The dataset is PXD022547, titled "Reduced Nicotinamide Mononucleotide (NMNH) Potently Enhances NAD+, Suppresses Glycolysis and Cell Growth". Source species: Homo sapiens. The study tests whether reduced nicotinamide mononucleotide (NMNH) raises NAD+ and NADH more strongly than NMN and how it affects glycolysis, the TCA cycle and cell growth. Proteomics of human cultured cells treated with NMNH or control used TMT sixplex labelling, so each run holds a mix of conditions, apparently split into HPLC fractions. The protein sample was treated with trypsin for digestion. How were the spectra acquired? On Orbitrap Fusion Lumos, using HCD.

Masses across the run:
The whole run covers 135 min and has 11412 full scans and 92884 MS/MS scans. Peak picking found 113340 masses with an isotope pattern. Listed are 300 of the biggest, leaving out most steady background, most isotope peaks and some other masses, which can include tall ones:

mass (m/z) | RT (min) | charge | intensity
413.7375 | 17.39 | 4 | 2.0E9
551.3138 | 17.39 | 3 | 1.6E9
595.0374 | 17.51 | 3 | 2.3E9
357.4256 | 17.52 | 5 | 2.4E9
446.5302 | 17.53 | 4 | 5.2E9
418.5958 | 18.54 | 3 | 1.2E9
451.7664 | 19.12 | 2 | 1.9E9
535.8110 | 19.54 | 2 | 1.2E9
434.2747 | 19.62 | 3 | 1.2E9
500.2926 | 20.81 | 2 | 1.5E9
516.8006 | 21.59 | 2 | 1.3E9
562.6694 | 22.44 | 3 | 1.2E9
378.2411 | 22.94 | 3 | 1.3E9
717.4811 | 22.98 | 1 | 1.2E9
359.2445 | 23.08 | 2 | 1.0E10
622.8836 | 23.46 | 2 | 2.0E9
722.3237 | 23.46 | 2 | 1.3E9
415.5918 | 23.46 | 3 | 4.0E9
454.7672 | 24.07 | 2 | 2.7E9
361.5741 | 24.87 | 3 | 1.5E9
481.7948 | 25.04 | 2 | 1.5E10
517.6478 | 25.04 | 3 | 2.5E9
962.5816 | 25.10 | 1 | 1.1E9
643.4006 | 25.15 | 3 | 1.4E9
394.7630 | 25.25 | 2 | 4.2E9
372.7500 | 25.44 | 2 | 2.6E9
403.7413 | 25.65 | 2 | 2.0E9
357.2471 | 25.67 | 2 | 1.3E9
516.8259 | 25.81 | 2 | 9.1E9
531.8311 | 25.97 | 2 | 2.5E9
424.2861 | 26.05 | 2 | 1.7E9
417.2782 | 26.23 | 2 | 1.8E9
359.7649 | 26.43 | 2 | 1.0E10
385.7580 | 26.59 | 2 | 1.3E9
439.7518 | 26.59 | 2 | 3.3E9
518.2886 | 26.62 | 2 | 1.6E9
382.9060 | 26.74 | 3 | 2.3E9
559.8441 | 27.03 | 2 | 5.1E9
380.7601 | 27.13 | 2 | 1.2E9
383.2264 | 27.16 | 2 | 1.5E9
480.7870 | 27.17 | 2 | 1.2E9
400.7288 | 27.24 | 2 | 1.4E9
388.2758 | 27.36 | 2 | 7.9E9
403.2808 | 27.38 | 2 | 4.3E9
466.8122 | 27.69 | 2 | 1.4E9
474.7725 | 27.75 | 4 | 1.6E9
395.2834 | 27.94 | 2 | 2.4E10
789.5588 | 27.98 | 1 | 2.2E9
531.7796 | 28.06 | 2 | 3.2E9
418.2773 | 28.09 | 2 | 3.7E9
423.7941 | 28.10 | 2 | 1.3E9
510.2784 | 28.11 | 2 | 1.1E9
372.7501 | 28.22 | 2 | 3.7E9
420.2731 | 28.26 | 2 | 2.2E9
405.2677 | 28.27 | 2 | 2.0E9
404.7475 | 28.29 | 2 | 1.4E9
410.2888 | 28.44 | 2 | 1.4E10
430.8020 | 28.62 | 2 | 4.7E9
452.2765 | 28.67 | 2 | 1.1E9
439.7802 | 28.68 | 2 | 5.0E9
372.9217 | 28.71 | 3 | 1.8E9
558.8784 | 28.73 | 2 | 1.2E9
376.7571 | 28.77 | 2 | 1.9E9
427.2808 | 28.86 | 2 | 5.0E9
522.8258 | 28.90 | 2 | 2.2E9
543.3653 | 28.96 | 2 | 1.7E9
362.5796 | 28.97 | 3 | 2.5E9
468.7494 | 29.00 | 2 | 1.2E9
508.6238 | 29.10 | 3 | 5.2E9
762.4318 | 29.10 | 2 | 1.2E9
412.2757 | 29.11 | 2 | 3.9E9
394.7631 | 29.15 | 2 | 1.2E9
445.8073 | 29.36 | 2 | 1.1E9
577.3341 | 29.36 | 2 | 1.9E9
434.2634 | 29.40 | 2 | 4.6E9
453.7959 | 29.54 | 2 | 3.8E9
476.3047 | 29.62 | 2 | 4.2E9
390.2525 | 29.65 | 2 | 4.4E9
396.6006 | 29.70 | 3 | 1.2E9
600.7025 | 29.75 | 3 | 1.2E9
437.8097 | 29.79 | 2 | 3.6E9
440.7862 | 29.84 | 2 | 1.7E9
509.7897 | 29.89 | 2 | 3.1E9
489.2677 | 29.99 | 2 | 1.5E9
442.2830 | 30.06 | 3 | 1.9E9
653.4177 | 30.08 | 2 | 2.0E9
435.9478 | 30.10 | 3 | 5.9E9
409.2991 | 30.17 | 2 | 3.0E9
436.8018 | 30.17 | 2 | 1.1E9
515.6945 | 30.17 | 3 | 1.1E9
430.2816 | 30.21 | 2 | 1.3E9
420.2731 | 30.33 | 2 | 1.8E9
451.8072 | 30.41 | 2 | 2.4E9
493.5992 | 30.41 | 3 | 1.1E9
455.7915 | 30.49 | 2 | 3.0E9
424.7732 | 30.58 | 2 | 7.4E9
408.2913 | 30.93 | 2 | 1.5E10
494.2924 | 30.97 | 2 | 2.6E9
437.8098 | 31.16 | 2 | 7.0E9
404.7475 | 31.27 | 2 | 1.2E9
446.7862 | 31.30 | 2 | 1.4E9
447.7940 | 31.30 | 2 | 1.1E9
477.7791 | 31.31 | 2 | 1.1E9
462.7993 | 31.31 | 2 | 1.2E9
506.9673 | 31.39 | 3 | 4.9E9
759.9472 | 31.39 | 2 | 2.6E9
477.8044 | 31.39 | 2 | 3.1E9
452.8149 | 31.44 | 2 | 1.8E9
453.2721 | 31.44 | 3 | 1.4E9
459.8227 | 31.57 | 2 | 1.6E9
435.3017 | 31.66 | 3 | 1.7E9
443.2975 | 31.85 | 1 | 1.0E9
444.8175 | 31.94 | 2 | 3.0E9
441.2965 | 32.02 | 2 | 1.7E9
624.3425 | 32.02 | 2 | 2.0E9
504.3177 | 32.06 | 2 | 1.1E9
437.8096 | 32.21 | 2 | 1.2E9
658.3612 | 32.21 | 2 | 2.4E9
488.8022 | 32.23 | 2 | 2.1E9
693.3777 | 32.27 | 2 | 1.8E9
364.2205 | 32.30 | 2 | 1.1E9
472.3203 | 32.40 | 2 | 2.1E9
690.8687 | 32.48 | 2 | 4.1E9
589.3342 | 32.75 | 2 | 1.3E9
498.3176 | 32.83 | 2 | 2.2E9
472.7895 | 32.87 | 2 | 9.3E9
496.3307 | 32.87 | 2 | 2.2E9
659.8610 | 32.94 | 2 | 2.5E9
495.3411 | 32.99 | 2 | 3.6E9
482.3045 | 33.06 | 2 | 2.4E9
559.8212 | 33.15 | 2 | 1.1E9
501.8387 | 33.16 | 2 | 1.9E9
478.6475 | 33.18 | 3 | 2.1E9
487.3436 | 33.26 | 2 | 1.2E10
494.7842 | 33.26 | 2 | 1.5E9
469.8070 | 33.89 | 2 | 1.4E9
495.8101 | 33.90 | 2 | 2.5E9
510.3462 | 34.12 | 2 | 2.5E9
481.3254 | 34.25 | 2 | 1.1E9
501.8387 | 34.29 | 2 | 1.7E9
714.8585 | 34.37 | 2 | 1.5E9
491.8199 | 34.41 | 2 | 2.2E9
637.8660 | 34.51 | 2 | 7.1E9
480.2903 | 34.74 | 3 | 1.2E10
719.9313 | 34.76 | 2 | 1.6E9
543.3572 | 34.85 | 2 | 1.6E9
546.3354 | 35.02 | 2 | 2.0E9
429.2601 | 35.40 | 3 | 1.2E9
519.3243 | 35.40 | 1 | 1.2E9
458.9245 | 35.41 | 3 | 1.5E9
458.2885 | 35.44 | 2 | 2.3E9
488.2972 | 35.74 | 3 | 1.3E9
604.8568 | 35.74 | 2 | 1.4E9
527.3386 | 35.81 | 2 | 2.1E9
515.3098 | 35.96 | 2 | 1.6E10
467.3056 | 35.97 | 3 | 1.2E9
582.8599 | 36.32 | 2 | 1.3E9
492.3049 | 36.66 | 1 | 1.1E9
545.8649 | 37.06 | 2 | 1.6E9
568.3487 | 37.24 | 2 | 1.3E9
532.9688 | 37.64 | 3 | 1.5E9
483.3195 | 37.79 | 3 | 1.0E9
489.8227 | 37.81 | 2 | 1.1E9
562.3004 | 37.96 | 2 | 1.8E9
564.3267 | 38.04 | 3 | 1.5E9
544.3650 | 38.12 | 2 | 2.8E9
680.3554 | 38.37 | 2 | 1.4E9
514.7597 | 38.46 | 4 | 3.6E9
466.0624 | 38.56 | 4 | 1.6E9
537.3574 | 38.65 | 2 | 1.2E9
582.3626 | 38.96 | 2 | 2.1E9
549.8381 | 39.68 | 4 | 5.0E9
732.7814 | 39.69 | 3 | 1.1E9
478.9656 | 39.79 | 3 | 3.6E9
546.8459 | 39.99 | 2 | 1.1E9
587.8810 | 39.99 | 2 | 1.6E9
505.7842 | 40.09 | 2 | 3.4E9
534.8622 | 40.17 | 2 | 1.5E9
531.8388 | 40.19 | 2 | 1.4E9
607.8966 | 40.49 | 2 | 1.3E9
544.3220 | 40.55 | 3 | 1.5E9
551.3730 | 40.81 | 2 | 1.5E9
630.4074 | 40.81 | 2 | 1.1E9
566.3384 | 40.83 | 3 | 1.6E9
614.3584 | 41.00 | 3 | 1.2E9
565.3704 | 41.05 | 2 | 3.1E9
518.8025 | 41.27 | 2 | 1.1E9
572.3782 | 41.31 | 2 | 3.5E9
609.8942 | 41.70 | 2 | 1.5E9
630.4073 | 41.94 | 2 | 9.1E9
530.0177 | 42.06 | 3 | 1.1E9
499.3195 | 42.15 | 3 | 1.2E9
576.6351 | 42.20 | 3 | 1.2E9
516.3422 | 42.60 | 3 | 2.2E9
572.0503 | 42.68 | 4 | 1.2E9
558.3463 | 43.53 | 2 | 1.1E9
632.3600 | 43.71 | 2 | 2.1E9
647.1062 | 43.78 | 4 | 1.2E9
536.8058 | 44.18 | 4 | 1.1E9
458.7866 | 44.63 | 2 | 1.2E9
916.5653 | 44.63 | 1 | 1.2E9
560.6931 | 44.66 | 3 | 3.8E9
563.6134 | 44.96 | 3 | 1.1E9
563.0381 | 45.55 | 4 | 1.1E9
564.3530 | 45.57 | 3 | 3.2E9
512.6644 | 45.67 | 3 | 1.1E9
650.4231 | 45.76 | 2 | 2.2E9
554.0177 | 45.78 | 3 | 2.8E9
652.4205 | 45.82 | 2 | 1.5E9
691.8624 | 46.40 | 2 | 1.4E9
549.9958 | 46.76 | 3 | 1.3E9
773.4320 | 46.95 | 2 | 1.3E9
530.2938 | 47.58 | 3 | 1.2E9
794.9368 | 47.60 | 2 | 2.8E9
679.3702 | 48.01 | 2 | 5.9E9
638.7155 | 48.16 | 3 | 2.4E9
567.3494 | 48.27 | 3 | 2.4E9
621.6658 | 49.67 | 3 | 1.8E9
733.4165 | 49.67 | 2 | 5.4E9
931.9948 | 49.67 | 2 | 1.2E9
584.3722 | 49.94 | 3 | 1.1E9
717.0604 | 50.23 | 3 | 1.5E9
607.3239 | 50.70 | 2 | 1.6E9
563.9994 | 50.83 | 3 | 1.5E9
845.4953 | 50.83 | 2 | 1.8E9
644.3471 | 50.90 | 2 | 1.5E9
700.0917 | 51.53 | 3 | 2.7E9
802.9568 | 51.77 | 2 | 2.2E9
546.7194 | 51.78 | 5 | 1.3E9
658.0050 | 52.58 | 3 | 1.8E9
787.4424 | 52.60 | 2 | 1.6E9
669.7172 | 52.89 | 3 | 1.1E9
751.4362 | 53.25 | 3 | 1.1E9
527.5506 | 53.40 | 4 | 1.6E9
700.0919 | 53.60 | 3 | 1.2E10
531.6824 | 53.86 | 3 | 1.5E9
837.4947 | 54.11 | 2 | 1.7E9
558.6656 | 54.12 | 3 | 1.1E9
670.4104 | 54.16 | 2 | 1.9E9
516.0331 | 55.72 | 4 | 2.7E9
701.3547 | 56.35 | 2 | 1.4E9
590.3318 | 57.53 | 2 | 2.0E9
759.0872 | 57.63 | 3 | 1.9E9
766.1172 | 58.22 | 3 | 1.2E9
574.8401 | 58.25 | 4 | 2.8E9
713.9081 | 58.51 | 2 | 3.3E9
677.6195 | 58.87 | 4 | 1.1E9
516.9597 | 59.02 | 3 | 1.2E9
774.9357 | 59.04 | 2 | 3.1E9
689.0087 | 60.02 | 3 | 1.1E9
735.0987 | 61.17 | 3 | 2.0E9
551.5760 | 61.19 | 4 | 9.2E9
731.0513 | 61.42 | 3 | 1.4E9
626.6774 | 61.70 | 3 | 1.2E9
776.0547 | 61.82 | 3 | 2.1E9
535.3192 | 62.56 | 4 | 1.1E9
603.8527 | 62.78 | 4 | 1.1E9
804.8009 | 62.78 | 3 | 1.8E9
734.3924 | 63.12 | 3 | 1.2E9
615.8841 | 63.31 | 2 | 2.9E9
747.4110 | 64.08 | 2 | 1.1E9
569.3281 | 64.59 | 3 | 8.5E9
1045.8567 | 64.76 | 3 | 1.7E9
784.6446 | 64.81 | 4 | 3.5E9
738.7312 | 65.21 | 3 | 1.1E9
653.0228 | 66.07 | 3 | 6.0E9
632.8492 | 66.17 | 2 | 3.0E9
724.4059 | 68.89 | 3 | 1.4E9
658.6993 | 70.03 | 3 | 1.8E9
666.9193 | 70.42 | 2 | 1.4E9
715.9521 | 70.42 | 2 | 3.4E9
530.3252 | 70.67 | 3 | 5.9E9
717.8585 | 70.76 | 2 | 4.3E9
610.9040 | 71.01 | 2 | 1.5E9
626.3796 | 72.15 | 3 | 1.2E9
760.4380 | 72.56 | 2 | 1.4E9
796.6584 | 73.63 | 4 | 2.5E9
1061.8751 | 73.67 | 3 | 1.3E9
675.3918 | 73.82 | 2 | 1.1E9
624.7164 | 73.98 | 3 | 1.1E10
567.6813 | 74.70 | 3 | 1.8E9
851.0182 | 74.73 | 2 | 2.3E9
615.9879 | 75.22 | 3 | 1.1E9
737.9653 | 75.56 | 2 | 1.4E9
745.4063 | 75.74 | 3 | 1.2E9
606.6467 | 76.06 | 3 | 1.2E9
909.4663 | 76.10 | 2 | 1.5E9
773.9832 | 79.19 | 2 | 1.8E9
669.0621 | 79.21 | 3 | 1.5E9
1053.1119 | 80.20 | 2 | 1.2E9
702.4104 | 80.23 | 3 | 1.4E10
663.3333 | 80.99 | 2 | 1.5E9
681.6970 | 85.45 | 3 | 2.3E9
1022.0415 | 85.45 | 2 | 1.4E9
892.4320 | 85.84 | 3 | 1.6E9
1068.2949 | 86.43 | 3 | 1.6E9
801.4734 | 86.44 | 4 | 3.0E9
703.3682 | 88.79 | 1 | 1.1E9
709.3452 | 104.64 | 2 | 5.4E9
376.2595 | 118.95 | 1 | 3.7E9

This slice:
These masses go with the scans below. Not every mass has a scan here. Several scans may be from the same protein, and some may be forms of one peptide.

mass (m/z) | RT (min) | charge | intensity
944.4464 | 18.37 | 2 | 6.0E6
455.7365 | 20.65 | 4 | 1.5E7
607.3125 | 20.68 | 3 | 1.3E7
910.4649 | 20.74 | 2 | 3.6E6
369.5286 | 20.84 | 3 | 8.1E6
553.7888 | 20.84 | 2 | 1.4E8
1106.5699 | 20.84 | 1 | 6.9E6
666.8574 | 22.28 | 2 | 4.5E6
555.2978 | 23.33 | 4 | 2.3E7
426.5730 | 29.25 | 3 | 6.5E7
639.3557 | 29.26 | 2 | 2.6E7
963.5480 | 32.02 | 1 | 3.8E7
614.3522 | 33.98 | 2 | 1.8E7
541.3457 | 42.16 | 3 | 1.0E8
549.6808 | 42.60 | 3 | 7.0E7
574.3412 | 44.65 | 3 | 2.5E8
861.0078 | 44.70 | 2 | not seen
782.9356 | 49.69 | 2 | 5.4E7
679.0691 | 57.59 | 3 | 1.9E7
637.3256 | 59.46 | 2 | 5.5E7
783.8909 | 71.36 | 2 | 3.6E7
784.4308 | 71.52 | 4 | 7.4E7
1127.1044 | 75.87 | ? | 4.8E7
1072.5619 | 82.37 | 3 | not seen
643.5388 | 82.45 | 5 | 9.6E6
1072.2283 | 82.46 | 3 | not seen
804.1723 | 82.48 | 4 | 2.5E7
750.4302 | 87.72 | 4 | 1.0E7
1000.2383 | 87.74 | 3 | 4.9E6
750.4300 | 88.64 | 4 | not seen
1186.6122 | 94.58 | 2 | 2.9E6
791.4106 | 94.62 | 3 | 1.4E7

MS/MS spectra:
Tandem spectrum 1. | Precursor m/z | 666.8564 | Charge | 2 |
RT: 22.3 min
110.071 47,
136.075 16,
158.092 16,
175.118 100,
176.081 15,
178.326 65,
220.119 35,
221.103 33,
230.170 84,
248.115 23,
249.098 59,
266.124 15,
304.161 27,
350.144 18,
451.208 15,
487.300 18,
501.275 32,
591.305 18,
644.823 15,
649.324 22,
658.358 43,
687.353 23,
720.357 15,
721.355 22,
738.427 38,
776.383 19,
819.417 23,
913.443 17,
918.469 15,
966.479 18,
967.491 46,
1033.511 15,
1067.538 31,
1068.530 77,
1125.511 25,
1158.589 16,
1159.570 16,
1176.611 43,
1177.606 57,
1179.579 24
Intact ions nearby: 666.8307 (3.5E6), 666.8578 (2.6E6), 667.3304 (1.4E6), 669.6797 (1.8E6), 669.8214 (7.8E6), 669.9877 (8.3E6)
Putative IDs:
1) (+229.16)-ANASNSPSSLR (0.50)
Protein: BEN domain-containing protein 3 (BEND3, Q5T5X7), if the peptide is right
Marked peaks: 175.118 y_1, 230.170 tag ion, 687.353 b_5, 1158.589 b_10, 158.092 y_1-NH3, 918.469 y_9

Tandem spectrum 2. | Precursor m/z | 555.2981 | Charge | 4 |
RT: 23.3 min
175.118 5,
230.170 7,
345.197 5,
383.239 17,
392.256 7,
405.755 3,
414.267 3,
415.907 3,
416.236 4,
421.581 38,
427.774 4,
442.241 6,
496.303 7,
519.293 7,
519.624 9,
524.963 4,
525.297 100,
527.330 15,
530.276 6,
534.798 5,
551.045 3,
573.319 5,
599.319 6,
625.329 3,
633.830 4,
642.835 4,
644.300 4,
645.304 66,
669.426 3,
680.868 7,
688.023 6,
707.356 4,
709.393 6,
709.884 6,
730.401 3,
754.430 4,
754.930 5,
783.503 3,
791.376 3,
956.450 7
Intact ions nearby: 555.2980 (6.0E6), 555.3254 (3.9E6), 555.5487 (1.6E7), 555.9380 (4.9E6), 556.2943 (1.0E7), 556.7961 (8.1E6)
Putative IDs:
1) (+229.16)-DANDPVDDRHAPPGK(+229.16)R (0.99)
Protein: Pre-mRNA-processing factor 6 (PRPF6, O94906)
Marked peaks: 525.297 y_12+++, 645.304 b_4, 421.581 y_9+++, 383.239 y_8+++, 956.450 b_7, 392.256 y_5++, 496.303 y_7++, 680.868 y_10-NH3++, 230.170 tag ion, 530.276 b_3, 175.118 y_1, 345.197 b_1, 427.774 y_6++, 416.236 b_2, 551.045 precursor-NH3++++, 730.401 y_11-NH3++, 669.426 y_4-NH3, 625.329 y_15+++, 783.503 y_5

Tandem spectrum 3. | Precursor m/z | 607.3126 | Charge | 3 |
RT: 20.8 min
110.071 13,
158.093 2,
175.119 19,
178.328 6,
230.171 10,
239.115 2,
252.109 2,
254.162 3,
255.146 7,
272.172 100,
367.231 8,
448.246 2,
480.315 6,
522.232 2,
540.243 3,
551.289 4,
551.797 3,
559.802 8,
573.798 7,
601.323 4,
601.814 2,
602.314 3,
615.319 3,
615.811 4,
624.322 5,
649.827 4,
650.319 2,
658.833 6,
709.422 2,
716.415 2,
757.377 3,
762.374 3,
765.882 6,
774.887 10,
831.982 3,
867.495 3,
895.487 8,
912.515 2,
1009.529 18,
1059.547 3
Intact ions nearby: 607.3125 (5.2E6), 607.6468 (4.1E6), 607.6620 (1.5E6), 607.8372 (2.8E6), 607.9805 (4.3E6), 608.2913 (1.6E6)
Putative IDs:
1) (+229.16)-HLQTGENHTSVDPR (0.99)
Protein: Pre-mRNA-processing factor 6 (PRPF6, O94906)
Marked peaks: 272.172 y_2, 175.119 y_1, 1009.529 b_7, 110.071 immonium H, 774.887 b_12++, 230.171 tag ion, 895.487 b_6, 367.231 b_1, 573.798 b_8++, 255.146 y_2-NH3, 765.882 b_12-H2O++, 658.833 b_10-H2O++, 480.315 b_2, 624.322 b_9++, 615.811 b_9-NH3++, 615.319 b_9-H2O++, 254.162 y_2-H2O, 867.495 a_6, 709.422 b_4, 158.093 y_1-NH3, 252.109 int(NH), 448.246 b_6++, 239.115 int(HT)

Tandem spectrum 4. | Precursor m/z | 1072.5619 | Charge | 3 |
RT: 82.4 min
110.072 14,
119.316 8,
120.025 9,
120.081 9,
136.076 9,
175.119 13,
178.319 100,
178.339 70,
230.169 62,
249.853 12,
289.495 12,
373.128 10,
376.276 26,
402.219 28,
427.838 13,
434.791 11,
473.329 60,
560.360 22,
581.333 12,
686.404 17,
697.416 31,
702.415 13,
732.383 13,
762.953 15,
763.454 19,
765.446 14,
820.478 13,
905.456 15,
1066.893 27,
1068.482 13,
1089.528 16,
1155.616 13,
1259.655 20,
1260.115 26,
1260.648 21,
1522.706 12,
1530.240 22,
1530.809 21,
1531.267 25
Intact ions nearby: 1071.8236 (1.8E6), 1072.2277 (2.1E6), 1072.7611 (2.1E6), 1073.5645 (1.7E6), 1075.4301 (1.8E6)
Putative IDs:
1) (+229.16)-GDGPWYYYETIDK(+229.16)ELIDHSPK(+229.16) picked at isotope +2 (0.90)
Protein: NADH dehydrogenase [ubiquinone] 1 beta subcomplex subunit 5, mitochondrial (NDUFB5, O43674)
Marked peaks: 230.169 tag ion, 473.329 y_2, 697.416 y_4, 402.219 b_2, 376.276 y_1, 560.360 y_3, 763.454 y_9++ isotope, 762.953 y_9++, 110.072 immonium H, 1068.482 b_7, 820.478 y_10++, 136.076 immonium Y

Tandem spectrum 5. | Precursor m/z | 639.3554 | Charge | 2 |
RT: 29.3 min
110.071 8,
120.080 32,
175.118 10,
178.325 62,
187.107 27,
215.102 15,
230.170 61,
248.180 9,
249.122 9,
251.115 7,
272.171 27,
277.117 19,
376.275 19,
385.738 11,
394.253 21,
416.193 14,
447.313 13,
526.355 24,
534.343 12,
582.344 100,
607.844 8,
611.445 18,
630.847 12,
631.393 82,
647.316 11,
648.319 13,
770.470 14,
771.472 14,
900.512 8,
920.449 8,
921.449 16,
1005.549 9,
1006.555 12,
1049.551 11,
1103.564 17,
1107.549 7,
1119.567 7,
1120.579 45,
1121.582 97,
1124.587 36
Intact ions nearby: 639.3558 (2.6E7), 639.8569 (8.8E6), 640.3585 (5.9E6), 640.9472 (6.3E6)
Putative IDs:
1) DVFERPSAK(+229.16) (0.99)
Protein: Microfibrillar-associated protein 1 (MFAP1, P55081)
Marked peaks: 631.393 y_4, 230.170 tag ion, 120.080 immonium F, 187.107 a_2, 394.253 y_5++, 376.275 y_1, 215.102 b_2, 770.470 y_5-NH3, 447.313 y_2, 534.343 y_3, 630.847 precursor-NH3++, 647.316 b_5, 385.738 y_5-NH3++

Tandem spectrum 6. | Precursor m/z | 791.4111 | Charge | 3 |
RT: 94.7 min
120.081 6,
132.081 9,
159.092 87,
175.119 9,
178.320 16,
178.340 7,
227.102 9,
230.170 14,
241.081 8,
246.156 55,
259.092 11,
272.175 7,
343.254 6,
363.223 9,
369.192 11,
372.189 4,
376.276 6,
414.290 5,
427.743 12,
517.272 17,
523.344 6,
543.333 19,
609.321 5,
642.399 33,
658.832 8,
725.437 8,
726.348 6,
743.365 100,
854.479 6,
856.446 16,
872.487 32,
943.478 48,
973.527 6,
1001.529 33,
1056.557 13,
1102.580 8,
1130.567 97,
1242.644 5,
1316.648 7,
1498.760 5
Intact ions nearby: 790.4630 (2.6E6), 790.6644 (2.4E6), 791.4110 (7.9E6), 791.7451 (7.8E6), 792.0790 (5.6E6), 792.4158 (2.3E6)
Putative IDs:
1) (+229.16)-LAEVTEEEWLSIPEVGDAR (0.99)
Protein: Pre-mRNA-processing factor 6 (PRPF6, O94906)
Marked peaks: 743.365 y_7, 1130.567 b_8, 159.092 immonium W, 246.156 y_2, 943.478 y_9, 642.399 b_4, 1001.529 b_7, 872.487 b_6, 543.333 b_3, 517.272 y_5, 856.446 y_8, 230.170 tag ion, 1056.557 y_10, 259.092 int(EE), 227.102 int(PE), 175.119 y_1, 725.437 b_5-H2O, 241.081 int(EE-H2O), 1102.580 a_8, 1316.648 b_9, 343.254 b_1, 854.479 b_6-H2O, 726.348 y_7-NH3, 414.290 b_2, 1242.644 y_11, 1498.760 b_11-H2O, 372.189 y_7++

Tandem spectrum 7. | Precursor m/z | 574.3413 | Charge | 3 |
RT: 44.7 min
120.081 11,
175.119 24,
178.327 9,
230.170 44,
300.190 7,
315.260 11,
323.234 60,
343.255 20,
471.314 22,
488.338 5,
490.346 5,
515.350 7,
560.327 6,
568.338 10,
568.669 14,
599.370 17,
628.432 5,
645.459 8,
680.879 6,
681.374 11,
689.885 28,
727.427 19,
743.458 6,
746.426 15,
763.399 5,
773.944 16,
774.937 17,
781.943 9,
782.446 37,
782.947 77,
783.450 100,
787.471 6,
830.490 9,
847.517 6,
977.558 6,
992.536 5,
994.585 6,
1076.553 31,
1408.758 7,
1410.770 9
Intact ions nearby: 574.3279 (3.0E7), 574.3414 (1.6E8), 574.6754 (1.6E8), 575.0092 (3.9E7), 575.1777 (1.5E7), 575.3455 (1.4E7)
Putative IDs:
1) (+229.16)-IQQQFSDLK(+229.16)R (0.99)
Protein: Pre-mRNA-processing factor 6 (PRPF6, O94906)
Marked peaks: 323.234 y_3++, 230.170 tag ion, 1076.553 b_7, 689.885 y_9++, 175.119 y_1, 471.314 b_2, 343.255 b_1, 727.427 b_4, 599.370 b_3, 773.944 b_9++, 568.669 precursor-NH3+++, 315.260 a_1, 120.081 immonium F, 681.374 y_9-NH3++, 568.338 precursor-H2O+++, 830.490 y_5-NH3, 645.459 y_3, 515.350 y_2-NH3, 977.558 y_6-NH3, 994.585 y_6, 743.458 y_4-NH3, 847.517 y_5, 680.879 y_9-H2O++, 628.432 y_3-NH3

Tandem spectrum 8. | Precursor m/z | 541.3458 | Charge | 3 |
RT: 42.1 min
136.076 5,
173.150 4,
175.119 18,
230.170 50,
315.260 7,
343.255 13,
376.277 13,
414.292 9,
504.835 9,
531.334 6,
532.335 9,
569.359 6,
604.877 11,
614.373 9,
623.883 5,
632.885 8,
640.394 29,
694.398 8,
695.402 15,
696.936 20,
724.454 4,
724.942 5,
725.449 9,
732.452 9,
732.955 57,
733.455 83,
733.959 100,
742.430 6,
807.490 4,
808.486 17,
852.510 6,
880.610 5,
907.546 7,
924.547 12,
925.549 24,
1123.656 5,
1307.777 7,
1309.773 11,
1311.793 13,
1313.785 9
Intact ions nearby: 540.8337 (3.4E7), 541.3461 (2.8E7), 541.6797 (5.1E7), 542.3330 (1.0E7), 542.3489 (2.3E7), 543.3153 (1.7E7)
Putative IDs:
1) (+229.16)-LAAEQFK(+229.16)K(+229.16) (0.99)
Protein: A-kinase anchor protein 8 (AKAP8, O43823)
Marked peaks: 230.170 tag ion, 640.394 y_7++, 376.277 y_1, 343.255 b_1, 604.877 y_6++, 414.292 b_2, 614.373 b_4, 504.835 y_4++, 315.260 a_1, 742.430 b_5, 569.359 y_5++, 623.883 b_7++, 880.610 y_3

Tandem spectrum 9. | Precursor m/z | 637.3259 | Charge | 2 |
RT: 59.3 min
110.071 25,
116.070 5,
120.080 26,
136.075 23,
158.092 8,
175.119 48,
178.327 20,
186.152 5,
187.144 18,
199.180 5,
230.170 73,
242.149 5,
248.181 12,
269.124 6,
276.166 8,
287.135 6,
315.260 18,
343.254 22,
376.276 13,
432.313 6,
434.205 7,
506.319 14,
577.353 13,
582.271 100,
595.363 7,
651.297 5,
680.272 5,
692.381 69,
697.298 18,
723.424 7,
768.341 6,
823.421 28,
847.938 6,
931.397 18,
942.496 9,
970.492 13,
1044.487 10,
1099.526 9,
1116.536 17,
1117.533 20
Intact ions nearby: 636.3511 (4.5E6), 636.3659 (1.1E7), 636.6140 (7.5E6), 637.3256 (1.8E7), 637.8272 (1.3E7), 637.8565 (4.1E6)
Putative IDs:
1) (+229.16)-LYAN(+0.98)MFER (0.99)
Protein: Peptidyl-prolyl cis-trans isomerase FKBP4 (FKBP4, Q02790)
Marked peaks: 582.271 y_4, 230.170 tag ion, 692.381 b_4, 175.119 y_1, 823.421 b_5, 120.080 immonium F, 136.075 immonium Y, 343.254 b_1, 315.260 a_1, 931.397 y_7, 697.298 y_5, 506.319 b_2, 577.353 b_3, 970.492 b_6, 942.496 a_6, 1099.526 b_7, 158.092 y_1-NH3, 434.205 y_3-NH3, 287.135 y_2-NH3, 768.341 y_6, 680.272 y_5-NH3

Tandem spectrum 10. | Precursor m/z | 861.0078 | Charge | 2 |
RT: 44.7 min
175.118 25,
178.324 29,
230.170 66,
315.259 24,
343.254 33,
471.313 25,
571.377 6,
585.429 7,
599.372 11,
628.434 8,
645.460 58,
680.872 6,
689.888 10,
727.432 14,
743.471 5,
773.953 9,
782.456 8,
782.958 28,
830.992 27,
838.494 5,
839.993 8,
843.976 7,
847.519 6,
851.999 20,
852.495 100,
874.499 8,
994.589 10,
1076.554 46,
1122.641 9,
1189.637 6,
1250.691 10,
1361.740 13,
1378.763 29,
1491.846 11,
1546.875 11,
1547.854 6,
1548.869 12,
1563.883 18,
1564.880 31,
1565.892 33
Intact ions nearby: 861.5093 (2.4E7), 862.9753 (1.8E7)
Same neutral mass as scan 7, at another charge and at about the same time. Shared peaks include that scan's b_4, b_7, b_9++, y_1, y_3, y_5, y_6 and y_9++.
Putative IDs:
1) (+229.16)-IQQQFSDLK(+229.16)R (0.99)
Protein: Pre-mRNA-processing factor 6 (PRPF6, O94906)
Marked peaks: 852.495 precursor-NH3++, 230.170 tag ion, 645.460 y_3, 1076.554 b_7, 343.254 b_1, 1378.763 y_9, 175.118 y_1, 471.313 b_2, 315.259 a_1, 851.999 precursor-H2O++, 727.432 b_4, 1361.740 y_9-NH3, 599.372 b_3, 994.589 y_6, 1250.691 y_8, 689.888 y_9++, 773.953 b_9++, 1122.641 y_7, 874.499 b_5, 628.434 y_3-NH3, 680.872 y_9-H2O++, 847.519 y_5, 1189.637 b_8, 571.377 a_3, 743.471 y_4-NH3

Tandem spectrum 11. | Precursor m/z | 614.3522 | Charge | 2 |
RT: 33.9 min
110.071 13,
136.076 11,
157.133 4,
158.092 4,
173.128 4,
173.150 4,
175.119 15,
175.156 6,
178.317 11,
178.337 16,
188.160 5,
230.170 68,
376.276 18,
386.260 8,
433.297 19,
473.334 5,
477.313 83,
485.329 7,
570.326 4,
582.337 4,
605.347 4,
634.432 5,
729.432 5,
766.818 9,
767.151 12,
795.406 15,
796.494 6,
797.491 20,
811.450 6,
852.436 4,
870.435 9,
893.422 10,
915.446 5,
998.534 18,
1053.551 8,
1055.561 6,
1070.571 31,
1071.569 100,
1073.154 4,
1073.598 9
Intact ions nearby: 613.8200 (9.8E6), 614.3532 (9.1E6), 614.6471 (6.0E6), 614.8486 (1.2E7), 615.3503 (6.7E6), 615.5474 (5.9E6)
Putative IDs: no reliable match

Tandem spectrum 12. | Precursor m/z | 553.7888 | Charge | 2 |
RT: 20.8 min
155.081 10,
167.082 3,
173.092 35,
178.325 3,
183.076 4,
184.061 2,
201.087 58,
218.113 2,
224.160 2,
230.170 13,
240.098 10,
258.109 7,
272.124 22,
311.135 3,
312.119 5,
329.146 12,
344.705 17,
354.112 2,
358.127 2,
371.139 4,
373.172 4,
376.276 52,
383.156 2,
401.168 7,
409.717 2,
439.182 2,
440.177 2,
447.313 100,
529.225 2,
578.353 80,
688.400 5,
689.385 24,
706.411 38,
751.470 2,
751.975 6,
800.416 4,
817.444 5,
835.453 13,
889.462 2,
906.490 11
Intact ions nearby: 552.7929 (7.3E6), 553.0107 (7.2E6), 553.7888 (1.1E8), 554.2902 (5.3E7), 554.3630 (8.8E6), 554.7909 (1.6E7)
Putative IDs:
1) AEAEQMAK(+229.16) (0.99)
Protein: Flotillin-1 (FLOT1, O75955)
Marked peaks: 447.313 y_2, 578.353 y_3, 201.087 b_2, 376.276 y_1, 706.411 y_4, 173.092 a_2, 689.385 y_4-NH3, 272.124 b_3, 835.453 y_5, 230.170 tag ion, 329.146 int(AEQ), 906.490 y_6, 240.098 int(EQ-H2O), 401.168 b_4, 258.109 int(EQ), 688.400 y_4-H2O, 817.444 y_5-H2O, 183.076 b_2-H2O, 373.172 a_4, 311.135 int(AEQ-H2O), 383.156 b_4-H2O, 529.225 b_5, 409.717 y_5-NH3++, 889.462 y_6-NH3

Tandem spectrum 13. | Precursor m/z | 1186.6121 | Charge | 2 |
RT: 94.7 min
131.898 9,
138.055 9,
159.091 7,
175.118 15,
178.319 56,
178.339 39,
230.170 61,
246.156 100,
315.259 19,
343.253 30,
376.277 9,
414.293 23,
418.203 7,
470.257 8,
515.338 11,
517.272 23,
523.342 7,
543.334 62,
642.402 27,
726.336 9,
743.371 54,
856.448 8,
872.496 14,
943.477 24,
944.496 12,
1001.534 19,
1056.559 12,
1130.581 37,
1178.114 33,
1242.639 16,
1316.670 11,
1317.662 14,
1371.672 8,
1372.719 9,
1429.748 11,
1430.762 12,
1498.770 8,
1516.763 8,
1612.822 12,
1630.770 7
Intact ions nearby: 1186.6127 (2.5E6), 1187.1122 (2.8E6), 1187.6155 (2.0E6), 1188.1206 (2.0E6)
Same neutral mass as scan 6, in a different charge state and at about the same time. The peaks in common include that scan's y_1, y_2, y_5, y_7, y_8, y_9, y_10 and y_11.
Putative IDs:
1) (+229.16)-LAEVTEEEWLSIPEVGDAR (0.99)
Protein: Pre-mRNA-processing factor 6 (PRPF6, O94906)
Marked peaks: 246.156 y_2, 543.334 b_3, 230.170 tag ion, 743.371 y_7, 1130.581 b_8, 1178.114 precursor-NH3++, 343.253 b_1, 642.402 b_4, 943.477 y_9, 517.272 y_5, 414.293 b_2, 315.259 a_1, 1001.534 b_7, 1242.639 y_11, 175.118 y_1, 1317.662 b_9 isotope, 872.496 b_6, 1056.559 y_10, 1430.762 b_10 isotope, 1316.670 b_9, 515.338 a_3, 1429.748 b_10, 726.336 y_7-NH3, 1516.763 b_11, 1498.770 b_11-H2O, 856.448 y_8, 1371.672 y_12, 418.203 y_4, 159.091 immonium W

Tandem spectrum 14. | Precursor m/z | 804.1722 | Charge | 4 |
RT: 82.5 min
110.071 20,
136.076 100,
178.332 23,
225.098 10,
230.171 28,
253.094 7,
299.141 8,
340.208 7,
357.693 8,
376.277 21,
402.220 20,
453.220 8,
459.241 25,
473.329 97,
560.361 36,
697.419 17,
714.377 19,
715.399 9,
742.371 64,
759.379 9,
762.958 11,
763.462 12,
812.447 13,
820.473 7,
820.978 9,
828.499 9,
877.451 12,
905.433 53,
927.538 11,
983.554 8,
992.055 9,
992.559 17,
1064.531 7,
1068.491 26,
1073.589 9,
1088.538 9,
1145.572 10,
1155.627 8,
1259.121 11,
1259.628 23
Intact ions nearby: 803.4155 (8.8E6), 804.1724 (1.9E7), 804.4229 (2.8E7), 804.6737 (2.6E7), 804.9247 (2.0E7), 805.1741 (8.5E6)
Putative IDs:
1) (+229.16)-GDGPWYYYETIDK(+229.16)ELIDHSPK(+229.16) (0.99)
Protein: NADH dehydrogenase [ubiquinone] 1 beta subcomplex subunit 5, mitochondrial (NDUFB5, O43674)
Marked peaks: 136.076 immonium Y, 473.329 y_2, 742.371 b_5, 905.433 b_6, 560.361 y_3, 230.171 tag ion, 1068.491 b_7, 459.241 b_3, 1259.628 b_17++ isotope, 376.277 y_1, 110.071 immonium H, 402.220 b_2, 714.377 a_5, 697.419 y_4, 992.559 y_13++ isotope, 812.447 y_5, 763.462 y_9++ isotope, 1259.121 b_17++, 762.958 y_9++, 927.538 y_12++, 225.098 int(HS), 1073.589 y_14++, 1088.538 b_14++, 820.978 y_10++ isotope, 992.055 y_13++, 983.554 y_13-NH3++, 340.208 y_4-H2O++, 253.094 int(DH), 820.473 y_10++

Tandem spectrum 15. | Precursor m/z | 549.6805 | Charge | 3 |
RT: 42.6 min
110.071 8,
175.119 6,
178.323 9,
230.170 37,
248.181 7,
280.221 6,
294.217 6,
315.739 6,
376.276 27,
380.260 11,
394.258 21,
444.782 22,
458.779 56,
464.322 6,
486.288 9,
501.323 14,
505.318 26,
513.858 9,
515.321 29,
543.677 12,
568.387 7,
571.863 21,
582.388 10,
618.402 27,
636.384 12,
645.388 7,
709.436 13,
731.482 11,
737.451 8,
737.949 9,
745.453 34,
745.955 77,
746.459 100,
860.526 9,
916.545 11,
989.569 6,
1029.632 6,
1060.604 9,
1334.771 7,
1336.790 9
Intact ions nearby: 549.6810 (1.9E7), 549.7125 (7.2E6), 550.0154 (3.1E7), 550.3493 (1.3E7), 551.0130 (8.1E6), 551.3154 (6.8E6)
Putative IDs: none found

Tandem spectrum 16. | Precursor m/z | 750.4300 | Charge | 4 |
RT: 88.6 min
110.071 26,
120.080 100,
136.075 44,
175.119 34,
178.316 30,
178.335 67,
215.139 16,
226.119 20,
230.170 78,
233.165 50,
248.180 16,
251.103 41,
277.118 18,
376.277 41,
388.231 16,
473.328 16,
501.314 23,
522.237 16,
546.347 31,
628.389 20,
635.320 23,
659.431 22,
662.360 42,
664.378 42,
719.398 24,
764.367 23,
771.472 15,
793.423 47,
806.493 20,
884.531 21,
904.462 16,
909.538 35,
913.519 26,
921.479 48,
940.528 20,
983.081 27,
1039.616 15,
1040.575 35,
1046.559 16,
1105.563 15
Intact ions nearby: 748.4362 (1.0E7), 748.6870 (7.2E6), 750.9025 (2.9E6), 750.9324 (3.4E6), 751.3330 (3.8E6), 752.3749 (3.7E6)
Putative IDs:
1) FISTK(+229.16)LPDK(+229.16)TVEFLQEYIVNR (0.99)
Protein: A-kinase anchor protein 8 (AKAP8, O43823)
Marked peaks: 120.080 immonium F, 230.170 tag ion, 233.165 a_2, 921.479 y_7, 793.423 y_6, 136.075 immonium Y, 664.378 y_5, 909.538 b_12++, 1040.575 y_15++, 175.119 y_1, 546.347 int(STK(+229.16)), 983.081 b_13++, 913.519 y_19+++, 501.314 y_4, 659.431 int(ISTK(+229.16)), 806.493 b_5, 277.118 int(EF), 904.462 y_7-NH3, 388.231 y_3, 1039.616 b_14++

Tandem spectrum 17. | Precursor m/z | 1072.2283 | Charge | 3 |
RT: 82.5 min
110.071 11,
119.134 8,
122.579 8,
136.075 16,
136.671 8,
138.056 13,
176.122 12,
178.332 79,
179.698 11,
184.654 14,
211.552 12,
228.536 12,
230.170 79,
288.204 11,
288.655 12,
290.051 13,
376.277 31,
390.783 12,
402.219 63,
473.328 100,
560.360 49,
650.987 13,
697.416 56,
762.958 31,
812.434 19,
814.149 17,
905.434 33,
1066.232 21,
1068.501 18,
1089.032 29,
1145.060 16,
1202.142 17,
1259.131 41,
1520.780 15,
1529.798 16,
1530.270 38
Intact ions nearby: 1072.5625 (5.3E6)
Putative IDs:
1) (+229.16)-GDGPWYYYETIDK(+229.16)ELIDHSPK(+229.16) picked at isotope +1 (0.99)
Protein: NADH dehydrogenase [ubiquinone] 1 beta subcomplex subunit 5, mitochondrial (NDUFB5, O43674)
Marked peaks: 473.328 y_2, 230.170 tag ion, 402.219 b_2, 697.416 y_4, 560.360 y_3, 1259.131 b_17++, 905.434 b_6, 762.958 y_9++, 376.277 y_1, 1066.232 precursor-NH3+++, 812.434 y_5, 1068.501 b_7, 1145.060 b_15++, 136.075 immonium Y, 110.071 immonium H

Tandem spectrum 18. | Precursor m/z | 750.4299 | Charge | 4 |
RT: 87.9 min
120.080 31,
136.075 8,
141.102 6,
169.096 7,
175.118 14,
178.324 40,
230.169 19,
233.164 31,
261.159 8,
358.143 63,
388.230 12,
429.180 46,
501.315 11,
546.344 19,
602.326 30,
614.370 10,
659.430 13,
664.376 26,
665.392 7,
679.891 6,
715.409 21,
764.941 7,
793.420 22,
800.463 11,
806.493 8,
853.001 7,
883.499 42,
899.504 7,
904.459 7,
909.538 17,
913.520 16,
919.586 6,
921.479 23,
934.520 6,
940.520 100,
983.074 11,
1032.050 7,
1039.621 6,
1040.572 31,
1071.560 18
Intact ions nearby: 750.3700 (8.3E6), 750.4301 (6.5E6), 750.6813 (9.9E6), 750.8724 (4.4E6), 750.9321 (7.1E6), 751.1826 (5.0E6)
The same precursor as scan 16. The peaks in common include scan 16's y_1, y_3, y_4, y_5, y_6, y_7, y_15++ and y_19+++.
Putative IDs:
1) FISTK(+229.16)LPDK(+229.16)TVEFLQEYIVNR (0.99)
Protein: A-kinase anchor protein 8 (AKAP8, O43823)
Marked peaks: 233.164 a_2, 1040.572 y_15++, 120.080 immonium F, 664.376 y_5, 921.479 y_7, 793.420 y_6, 546.344 int(STK(+229.16)), 230.169 tag ion, 909.538 b_12++, 913.520 y_19+++, 175.118 y_1, 659.430 int(ISTK(+229.16)), 388.230 y_3, 983.074 b_13++, 501.315 y_4, 261.159 b_2, 136.075 immonium Y, 806.493 b_5, 1032.050 y_15-NH3++, 904.459 y_7-NH3, 899.504 int(PDK(+229.16)TVE), 1039.621 b_14++, 934.520 y_13++, 919.586 b_6

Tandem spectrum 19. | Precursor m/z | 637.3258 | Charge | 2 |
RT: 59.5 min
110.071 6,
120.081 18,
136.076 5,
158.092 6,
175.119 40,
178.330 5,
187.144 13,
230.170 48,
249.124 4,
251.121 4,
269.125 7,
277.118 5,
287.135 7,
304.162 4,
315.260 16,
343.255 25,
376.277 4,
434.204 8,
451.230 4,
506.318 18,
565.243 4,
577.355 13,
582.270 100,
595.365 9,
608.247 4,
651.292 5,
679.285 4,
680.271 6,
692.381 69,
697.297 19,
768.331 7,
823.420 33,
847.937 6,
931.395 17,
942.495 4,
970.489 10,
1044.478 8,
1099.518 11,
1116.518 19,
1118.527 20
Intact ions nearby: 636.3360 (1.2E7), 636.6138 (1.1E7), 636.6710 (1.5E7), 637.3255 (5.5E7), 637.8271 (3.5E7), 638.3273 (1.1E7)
The same precursor as scan 9 and at about the same time. Shared peaks include scan 9's b_4, b_5, b_6, y_1, y_4, y_5, y_6 and y_7.
Putative IDs:
1) (+229.16)-LYAN(+0.98)MFER (0.99)
Protein: Peptidyl-prolyl cis-trans isomerase FKBP4 (FKBP4, Q02790)
Marked peaks: 582.270 y_4, 692.381 b_4, 230.170 tag ion, 175.119 y_1, 823.420 b_5, 343.255 b_1, 697.297 y_5, 120.081 immonium F, 506.318 b_2, 931.395 y_7, 315.260 a_1, 577.355 b_3, 970.489 b_6, 434.204 y_3-NH3, 287.135 y_2-NH3, 768.331 y_6, 680.271 y_5-NH3, 158.092 y_1-NH3, 277.118 int(FE), 136.076 immonium Y, 304.162 y_2, 565.243 y_4-NH3, 451.230 y_3, 679.285 y_5-H2O, 249.124 int(FE-CO), 942.495 a_6

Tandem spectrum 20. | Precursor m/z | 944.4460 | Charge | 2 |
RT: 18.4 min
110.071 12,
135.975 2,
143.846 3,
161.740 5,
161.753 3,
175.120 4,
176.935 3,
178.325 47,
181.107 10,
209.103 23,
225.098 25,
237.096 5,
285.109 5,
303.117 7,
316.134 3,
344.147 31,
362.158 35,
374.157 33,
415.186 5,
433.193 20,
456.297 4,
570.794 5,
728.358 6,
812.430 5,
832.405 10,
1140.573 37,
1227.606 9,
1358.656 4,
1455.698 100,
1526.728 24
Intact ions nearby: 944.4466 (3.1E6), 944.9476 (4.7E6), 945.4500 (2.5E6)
Putative IDs:
1) SHHAPMSPGSSGGGGQPLAR (0.90)
Protein: AT-rich interactive domain-containing protein 1A (ARID1A, O14497)
Marked peaks: 1455.698 y_16, 1140.573 y_13, 362.158 b_3, 344.147 b_3-H2O, 225.098 b_2, 1526.728 y_17, 209.103 int(HA), 433.193 b_4, 110.071 immonium H, 832.405 y_18++, 181.107 int(HA-CO), 1227.606 y_14, 728.358 y_16++, 812.430 y_9, 415.186 b_4-H2O, 570.794 y_13++, 1358.656 y_15, 456.297 y_4, 175.120 y_1, 316.134 int(PMS)

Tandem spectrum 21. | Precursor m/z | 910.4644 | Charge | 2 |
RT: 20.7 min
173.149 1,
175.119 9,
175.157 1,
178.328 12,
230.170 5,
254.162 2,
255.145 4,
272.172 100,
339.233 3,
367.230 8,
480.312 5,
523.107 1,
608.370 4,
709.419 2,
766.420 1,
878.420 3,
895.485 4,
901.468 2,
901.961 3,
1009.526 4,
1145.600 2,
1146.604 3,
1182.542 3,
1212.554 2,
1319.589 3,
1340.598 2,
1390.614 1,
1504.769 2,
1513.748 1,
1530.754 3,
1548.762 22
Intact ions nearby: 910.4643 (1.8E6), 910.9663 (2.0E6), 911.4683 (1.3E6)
The same neutral mass as scan 3, in a different charge state and at about the same time. Recurring here: that scan's b_1, b_2, b_4, b_6, b_7, y_1 and y_2.
Putative IDs:
1) (+229.16)-HLQTGENHTSVDPR (0.99)
Protein: Pre-mRNA-processing factor 6 (PRPF6, O94906)
Marked peaks: 272.172 y_2, 1548.762 b_12, 175.119 y_1, 367.230 b_1, 230.170 tag ion, 480.312 b_2, 255.145 y_2-NH3, 895.485 b_6, 1009.526 b_7, 608.370 b_3, 1530.754 b_12-H2O, 901.961 precursor-NH3++, 339.233 a_1, 709.419 b_4, 254.162 y_2-H2O, 901.468 precursor-H2O++, 1212.554 y_11

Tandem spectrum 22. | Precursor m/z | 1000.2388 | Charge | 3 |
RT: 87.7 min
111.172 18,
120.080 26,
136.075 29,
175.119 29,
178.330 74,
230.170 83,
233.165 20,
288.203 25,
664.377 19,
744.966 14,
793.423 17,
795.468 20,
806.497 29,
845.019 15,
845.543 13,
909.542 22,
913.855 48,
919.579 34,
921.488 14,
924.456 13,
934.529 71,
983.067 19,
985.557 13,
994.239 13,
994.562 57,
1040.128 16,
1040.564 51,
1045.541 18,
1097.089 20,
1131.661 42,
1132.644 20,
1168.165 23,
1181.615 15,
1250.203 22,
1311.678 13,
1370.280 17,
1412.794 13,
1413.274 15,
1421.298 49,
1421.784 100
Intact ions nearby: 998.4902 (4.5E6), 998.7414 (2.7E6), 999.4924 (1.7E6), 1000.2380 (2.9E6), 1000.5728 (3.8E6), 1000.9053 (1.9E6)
The same neutral mass as scan 16, in a different charge state. Recurring here: that scan's b_5, b_12++, b_13++, y_1, y_5, y_6, y_7 and y_15++.
Putative IDs:
1) FISTK(+229.16)LPDK(+229.16)TVEFLQEYIVNR (0.99)
Protein: A-kinase anchor protein 8 (AKAP8, O43823)
Marked peaks: 230.170 tag ion, 934.529 y_13++, 994.562 precursor-NH3+++, 1040.564 y_15++, 1131.661 b_8, 919.579 b_6, 175.119 y_1, 136.075 immonium Y, 806.497 b_5, 120.080 immonium F, 1168.165 b_16++, 909.542 b_12++, 233.165 a_2, 1097.089 y_16++, 664.377 y_5, 983.067 b_13++, 793.423 y_6, 1181.615 y_9, 845.019 b_11++, 921.488 y_7, 744.966 b_9++, 1412.794 b_20++, 994.239 precursor-H2O+++

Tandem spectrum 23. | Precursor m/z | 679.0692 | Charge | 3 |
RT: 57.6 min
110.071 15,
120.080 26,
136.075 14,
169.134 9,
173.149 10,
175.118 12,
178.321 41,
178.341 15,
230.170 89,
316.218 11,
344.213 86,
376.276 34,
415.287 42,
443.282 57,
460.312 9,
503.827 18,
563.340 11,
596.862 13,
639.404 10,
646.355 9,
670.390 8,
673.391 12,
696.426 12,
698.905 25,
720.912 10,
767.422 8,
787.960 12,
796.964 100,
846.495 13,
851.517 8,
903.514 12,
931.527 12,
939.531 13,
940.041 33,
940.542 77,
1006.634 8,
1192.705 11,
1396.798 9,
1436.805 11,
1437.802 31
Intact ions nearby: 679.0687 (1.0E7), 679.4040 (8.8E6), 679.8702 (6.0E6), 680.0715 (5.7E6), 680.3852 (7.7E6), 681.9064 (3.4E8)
Putative IDs:
1) (+229.16)-NVPVGFGESWK(+229.16)K(+229.16) (0.99)
Protein: Uracil-DNA glycosylase (UNG, P13051)
Marked peaks: 796.964 y_10++, 230.170 tag ion, 344.213 b_1, 443.282 b_2, 415.287 a_2, 376.276 y_1, 120.080 immonium F, 698.905 y_8++, 503.827 y_4++, 846.495 y_11++, 596.862 y_6++, 787.960 y_10-H2O++, 673.391 precursor-NH3+++, 696.426 b_5, 1192.705 y_6, 316.218 a_1, 639.404 b_4, 1396.798 y_8, 460.312 y_3++, 670.390 y_7++

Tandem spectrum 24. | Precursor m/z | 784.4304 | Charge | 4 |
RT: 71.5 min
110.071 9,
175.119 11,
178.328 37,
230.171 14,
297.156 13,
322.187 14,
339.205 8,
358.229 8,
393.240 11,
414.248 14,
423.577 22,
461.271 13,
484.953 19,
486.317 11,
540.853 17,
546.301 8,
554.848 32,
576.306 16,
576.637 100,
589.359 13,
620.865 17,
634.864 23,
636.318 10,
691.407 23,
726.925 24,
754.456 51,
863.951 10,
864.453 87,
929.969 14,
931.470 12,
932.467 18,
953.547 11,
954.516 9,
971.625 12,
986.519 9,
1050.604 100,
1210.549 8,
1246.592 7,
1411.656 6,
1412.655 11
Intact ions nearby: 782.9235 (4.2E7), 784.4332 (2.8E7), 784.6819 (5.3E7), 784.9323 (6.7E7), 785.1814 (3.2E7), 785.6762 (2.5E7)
Putative IDs:
1) (+229.16)-K(+229.16)IEAAHC(+57.02)LAC(+57.02)DMLIPAQPQLLQR (0.99)
Protein: A-kinase anchor protein 8 (AKAP8, O43823)
Marked peaks: 576.637 b_11+++, 1050.604 y_9, 864.453 b_11++, 754.456 y_6, 554.848 b_6++, 726.925 b_9++, 634.864 b_7++, 691.407 b_8++, 423.577 b_7+++, 484.953 b_9+++, 929.969 b_12++, 230.171 tag ion, 297.156 int(PAQ), 461.271 b_8+++, 971.625 b_5, 953.547 y_8, 175.119 y_1, 486.317 b_5++, 110.071 immonium H, 986.519 b_13++, 339.205 int(PQL)

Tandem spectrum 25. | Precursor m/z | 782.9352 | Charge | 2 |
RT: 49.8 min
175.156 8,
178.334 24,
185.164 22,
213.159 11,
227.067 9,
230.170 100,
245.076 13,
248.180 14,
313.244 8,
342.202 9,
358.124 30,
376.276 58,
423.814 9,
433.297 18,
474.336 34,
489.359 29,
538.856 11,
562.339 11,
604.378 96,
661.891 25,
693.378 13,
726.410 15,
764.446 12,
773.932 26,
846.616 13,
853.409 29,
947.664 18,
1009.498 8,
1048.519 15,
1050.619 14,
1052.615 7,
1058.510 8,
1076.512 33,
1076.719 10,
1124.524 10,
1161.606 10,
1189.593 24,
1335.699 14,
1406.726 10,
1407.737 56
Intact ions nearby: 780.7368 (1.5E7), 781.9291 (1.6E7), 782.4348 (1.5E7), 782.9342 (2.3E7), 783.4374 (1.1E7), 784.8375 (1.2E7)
Putative IDs:
1) (+42.01)-AEDMETK(+229.16)IK(+229.16) (0.99)
Protein: Cytochrome c oxidase subunit 6B1 (COX6B1, P14854)
Marked peaks: 230.170 tag ion, 604.378 y_6++, 376.276 y_1, 474.336 y_4++, 1076.512 b_7, 358.124 b_3, 489.359 y_2, 773.932 precursor-H2O++, 661.891 y_7++, 1189.593 b_8, 947.664 y_4, 1048.519 a_7, 726.410 y_8++, 245.076 int(ED), 846.616 y_3, 538.856 y_5++, 1161.606 a_8, 227.067 int(ED-H2O), 1058.510 b_7-H2O

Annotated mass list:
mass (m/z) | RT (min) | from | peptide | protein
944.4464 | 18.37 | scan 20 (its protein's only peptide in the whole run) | SHHAPMSPGSSGGGGQPLAR | ARID1A (rests on one peptide)
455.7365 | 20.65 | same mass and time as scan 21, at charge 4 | (+229.16)-HLQTGENHTSVDPR | PRPF6
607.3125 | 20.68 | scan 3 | (+229.16)-HLQTGENHTSVDPR | PRPF6
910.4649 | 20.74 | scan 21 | (+229.16)-HLQTGENHTSVDPR | PRPF6
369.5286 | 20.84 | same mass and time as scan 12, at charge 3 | AEAEQMAK(+229.16) | FLOT1
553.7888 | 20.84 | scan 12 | AEAEQMAK(+229.16) | FLOT1
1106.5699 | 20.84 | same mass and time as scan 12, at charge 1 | AEAEQMAK(+229.16) | FLOT1
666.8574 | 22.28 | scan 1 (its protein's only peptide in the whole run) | (+229.16)-ANASNSPSSLR (uncertain) | BEND3, if the peptide is right (rests on one peptide)
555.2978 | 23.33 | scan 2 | (+229.16)-DANDPVDDRHAPPGK(+229.16)R | PRPF6
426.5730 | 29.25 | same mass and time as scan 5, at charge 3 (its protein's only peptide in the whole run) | DVFERPSAK(+229.16) | MFAP1 (rests on one peptide)
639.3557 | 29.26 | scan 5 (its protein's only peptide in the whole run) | DVFERPSAK(+229.16) | MFAP1 (rests on one peptide)
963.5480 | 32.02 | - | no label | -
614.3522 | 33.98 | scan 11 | no label | -
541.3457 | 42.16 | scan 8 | (+229.16)-LAAEQFK(+229.16)K(+229.16) | AKAP8
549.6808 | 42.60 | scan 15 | no label | -
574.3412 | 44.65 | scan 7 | (+229.16)-IQQQFSDLK(+229.16)R | PRPF6
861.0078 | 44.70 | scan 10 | (+229.16)-IQQQFSDLK(+229.16)R | PRPF6
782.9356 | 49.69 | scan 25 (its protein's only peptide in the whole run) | (+42.01)-AEDMETK(+229.16)IK(+229.16) | COX6B1 (rests on one peptide)
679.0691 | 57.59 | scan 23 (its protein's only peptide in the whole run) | (+229.16)-NVPVGFGESWK(+229.16)K(+229.16) | UNG (rests on one peptide)
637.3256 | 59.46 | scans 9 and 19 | (+229.16)-LYAN(+0.98)MFER | FKBP4
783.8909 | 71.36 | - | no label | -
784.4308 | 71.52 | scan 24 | (+229.16)-K(+229.16)IEAAHC(+57.02)LAC(+57.02)DMLIPAQPQLLQR | AKAP8
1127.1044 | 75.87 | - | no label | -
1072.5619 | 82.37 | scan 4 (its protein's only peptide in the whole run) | (+229.16)-GDGPWYYYETIDK(+229.16)ELIDHSPK(+229.16) picked at isotope +2 | NDUFB5 (rests on one peptide)
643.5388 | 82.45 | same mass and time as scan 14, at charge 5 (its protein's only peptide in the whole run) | (+229.16)-GDGPWYYYETIDK(+229.16)ELIDHSPK(+229.16) | NDUFB5 (rests on one peptide)
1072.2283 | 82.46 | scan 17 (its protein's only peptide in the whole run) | (+229.16)-GDGPWYYYETIDK(+229.16)ELIDHSPK(+229.16) picked at isotope +1 | NDUFB5 (rests on one peptide)
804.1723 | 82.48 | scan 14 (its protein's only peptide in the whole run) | (+229.16)-GDGPWYYYETIDK(+229.16)ELIDHSPK(+229.16) | NDUFB5 (rests on one peptide)
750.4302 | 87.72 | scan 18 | FISTK(+229.16)LPDK(+229.16)TVEFLQEYIVNR | AKAP8
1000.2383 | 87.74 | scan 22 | FISTK(+229.16)LPDK(+229.16)TVEFLQEYIVNR | AKAP8
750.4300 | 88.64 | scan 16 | FISTK(+229.16)LPDK(+229.16)TVEFLQEYIVNR | AKAP8
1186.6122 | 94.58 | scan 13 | (+229.16)-LAEVTEEEWLSIPEVGDAR | PRPF6
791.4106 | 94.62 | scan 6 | (+229.16)-LAEVTEEEWLSIPEVGDAR | PRPF6

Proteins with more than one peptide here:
- Scans 2, 3, 6, 7, 10, 13 and 21: 4 peptides of Pre-mRNA-processing factor 6 (PRPF6, O94906). These scans cover residues 39-54, 138-147, 149-167 and 190-203 of its 941 residues.
- Scans 8, 16, 18, 22 and 24: 3 peptides of A-kinase anchor protein 8 (AKAP8, O43823). These scans cover residues 420-440, 475-497 and 510-517 of its 692 residues.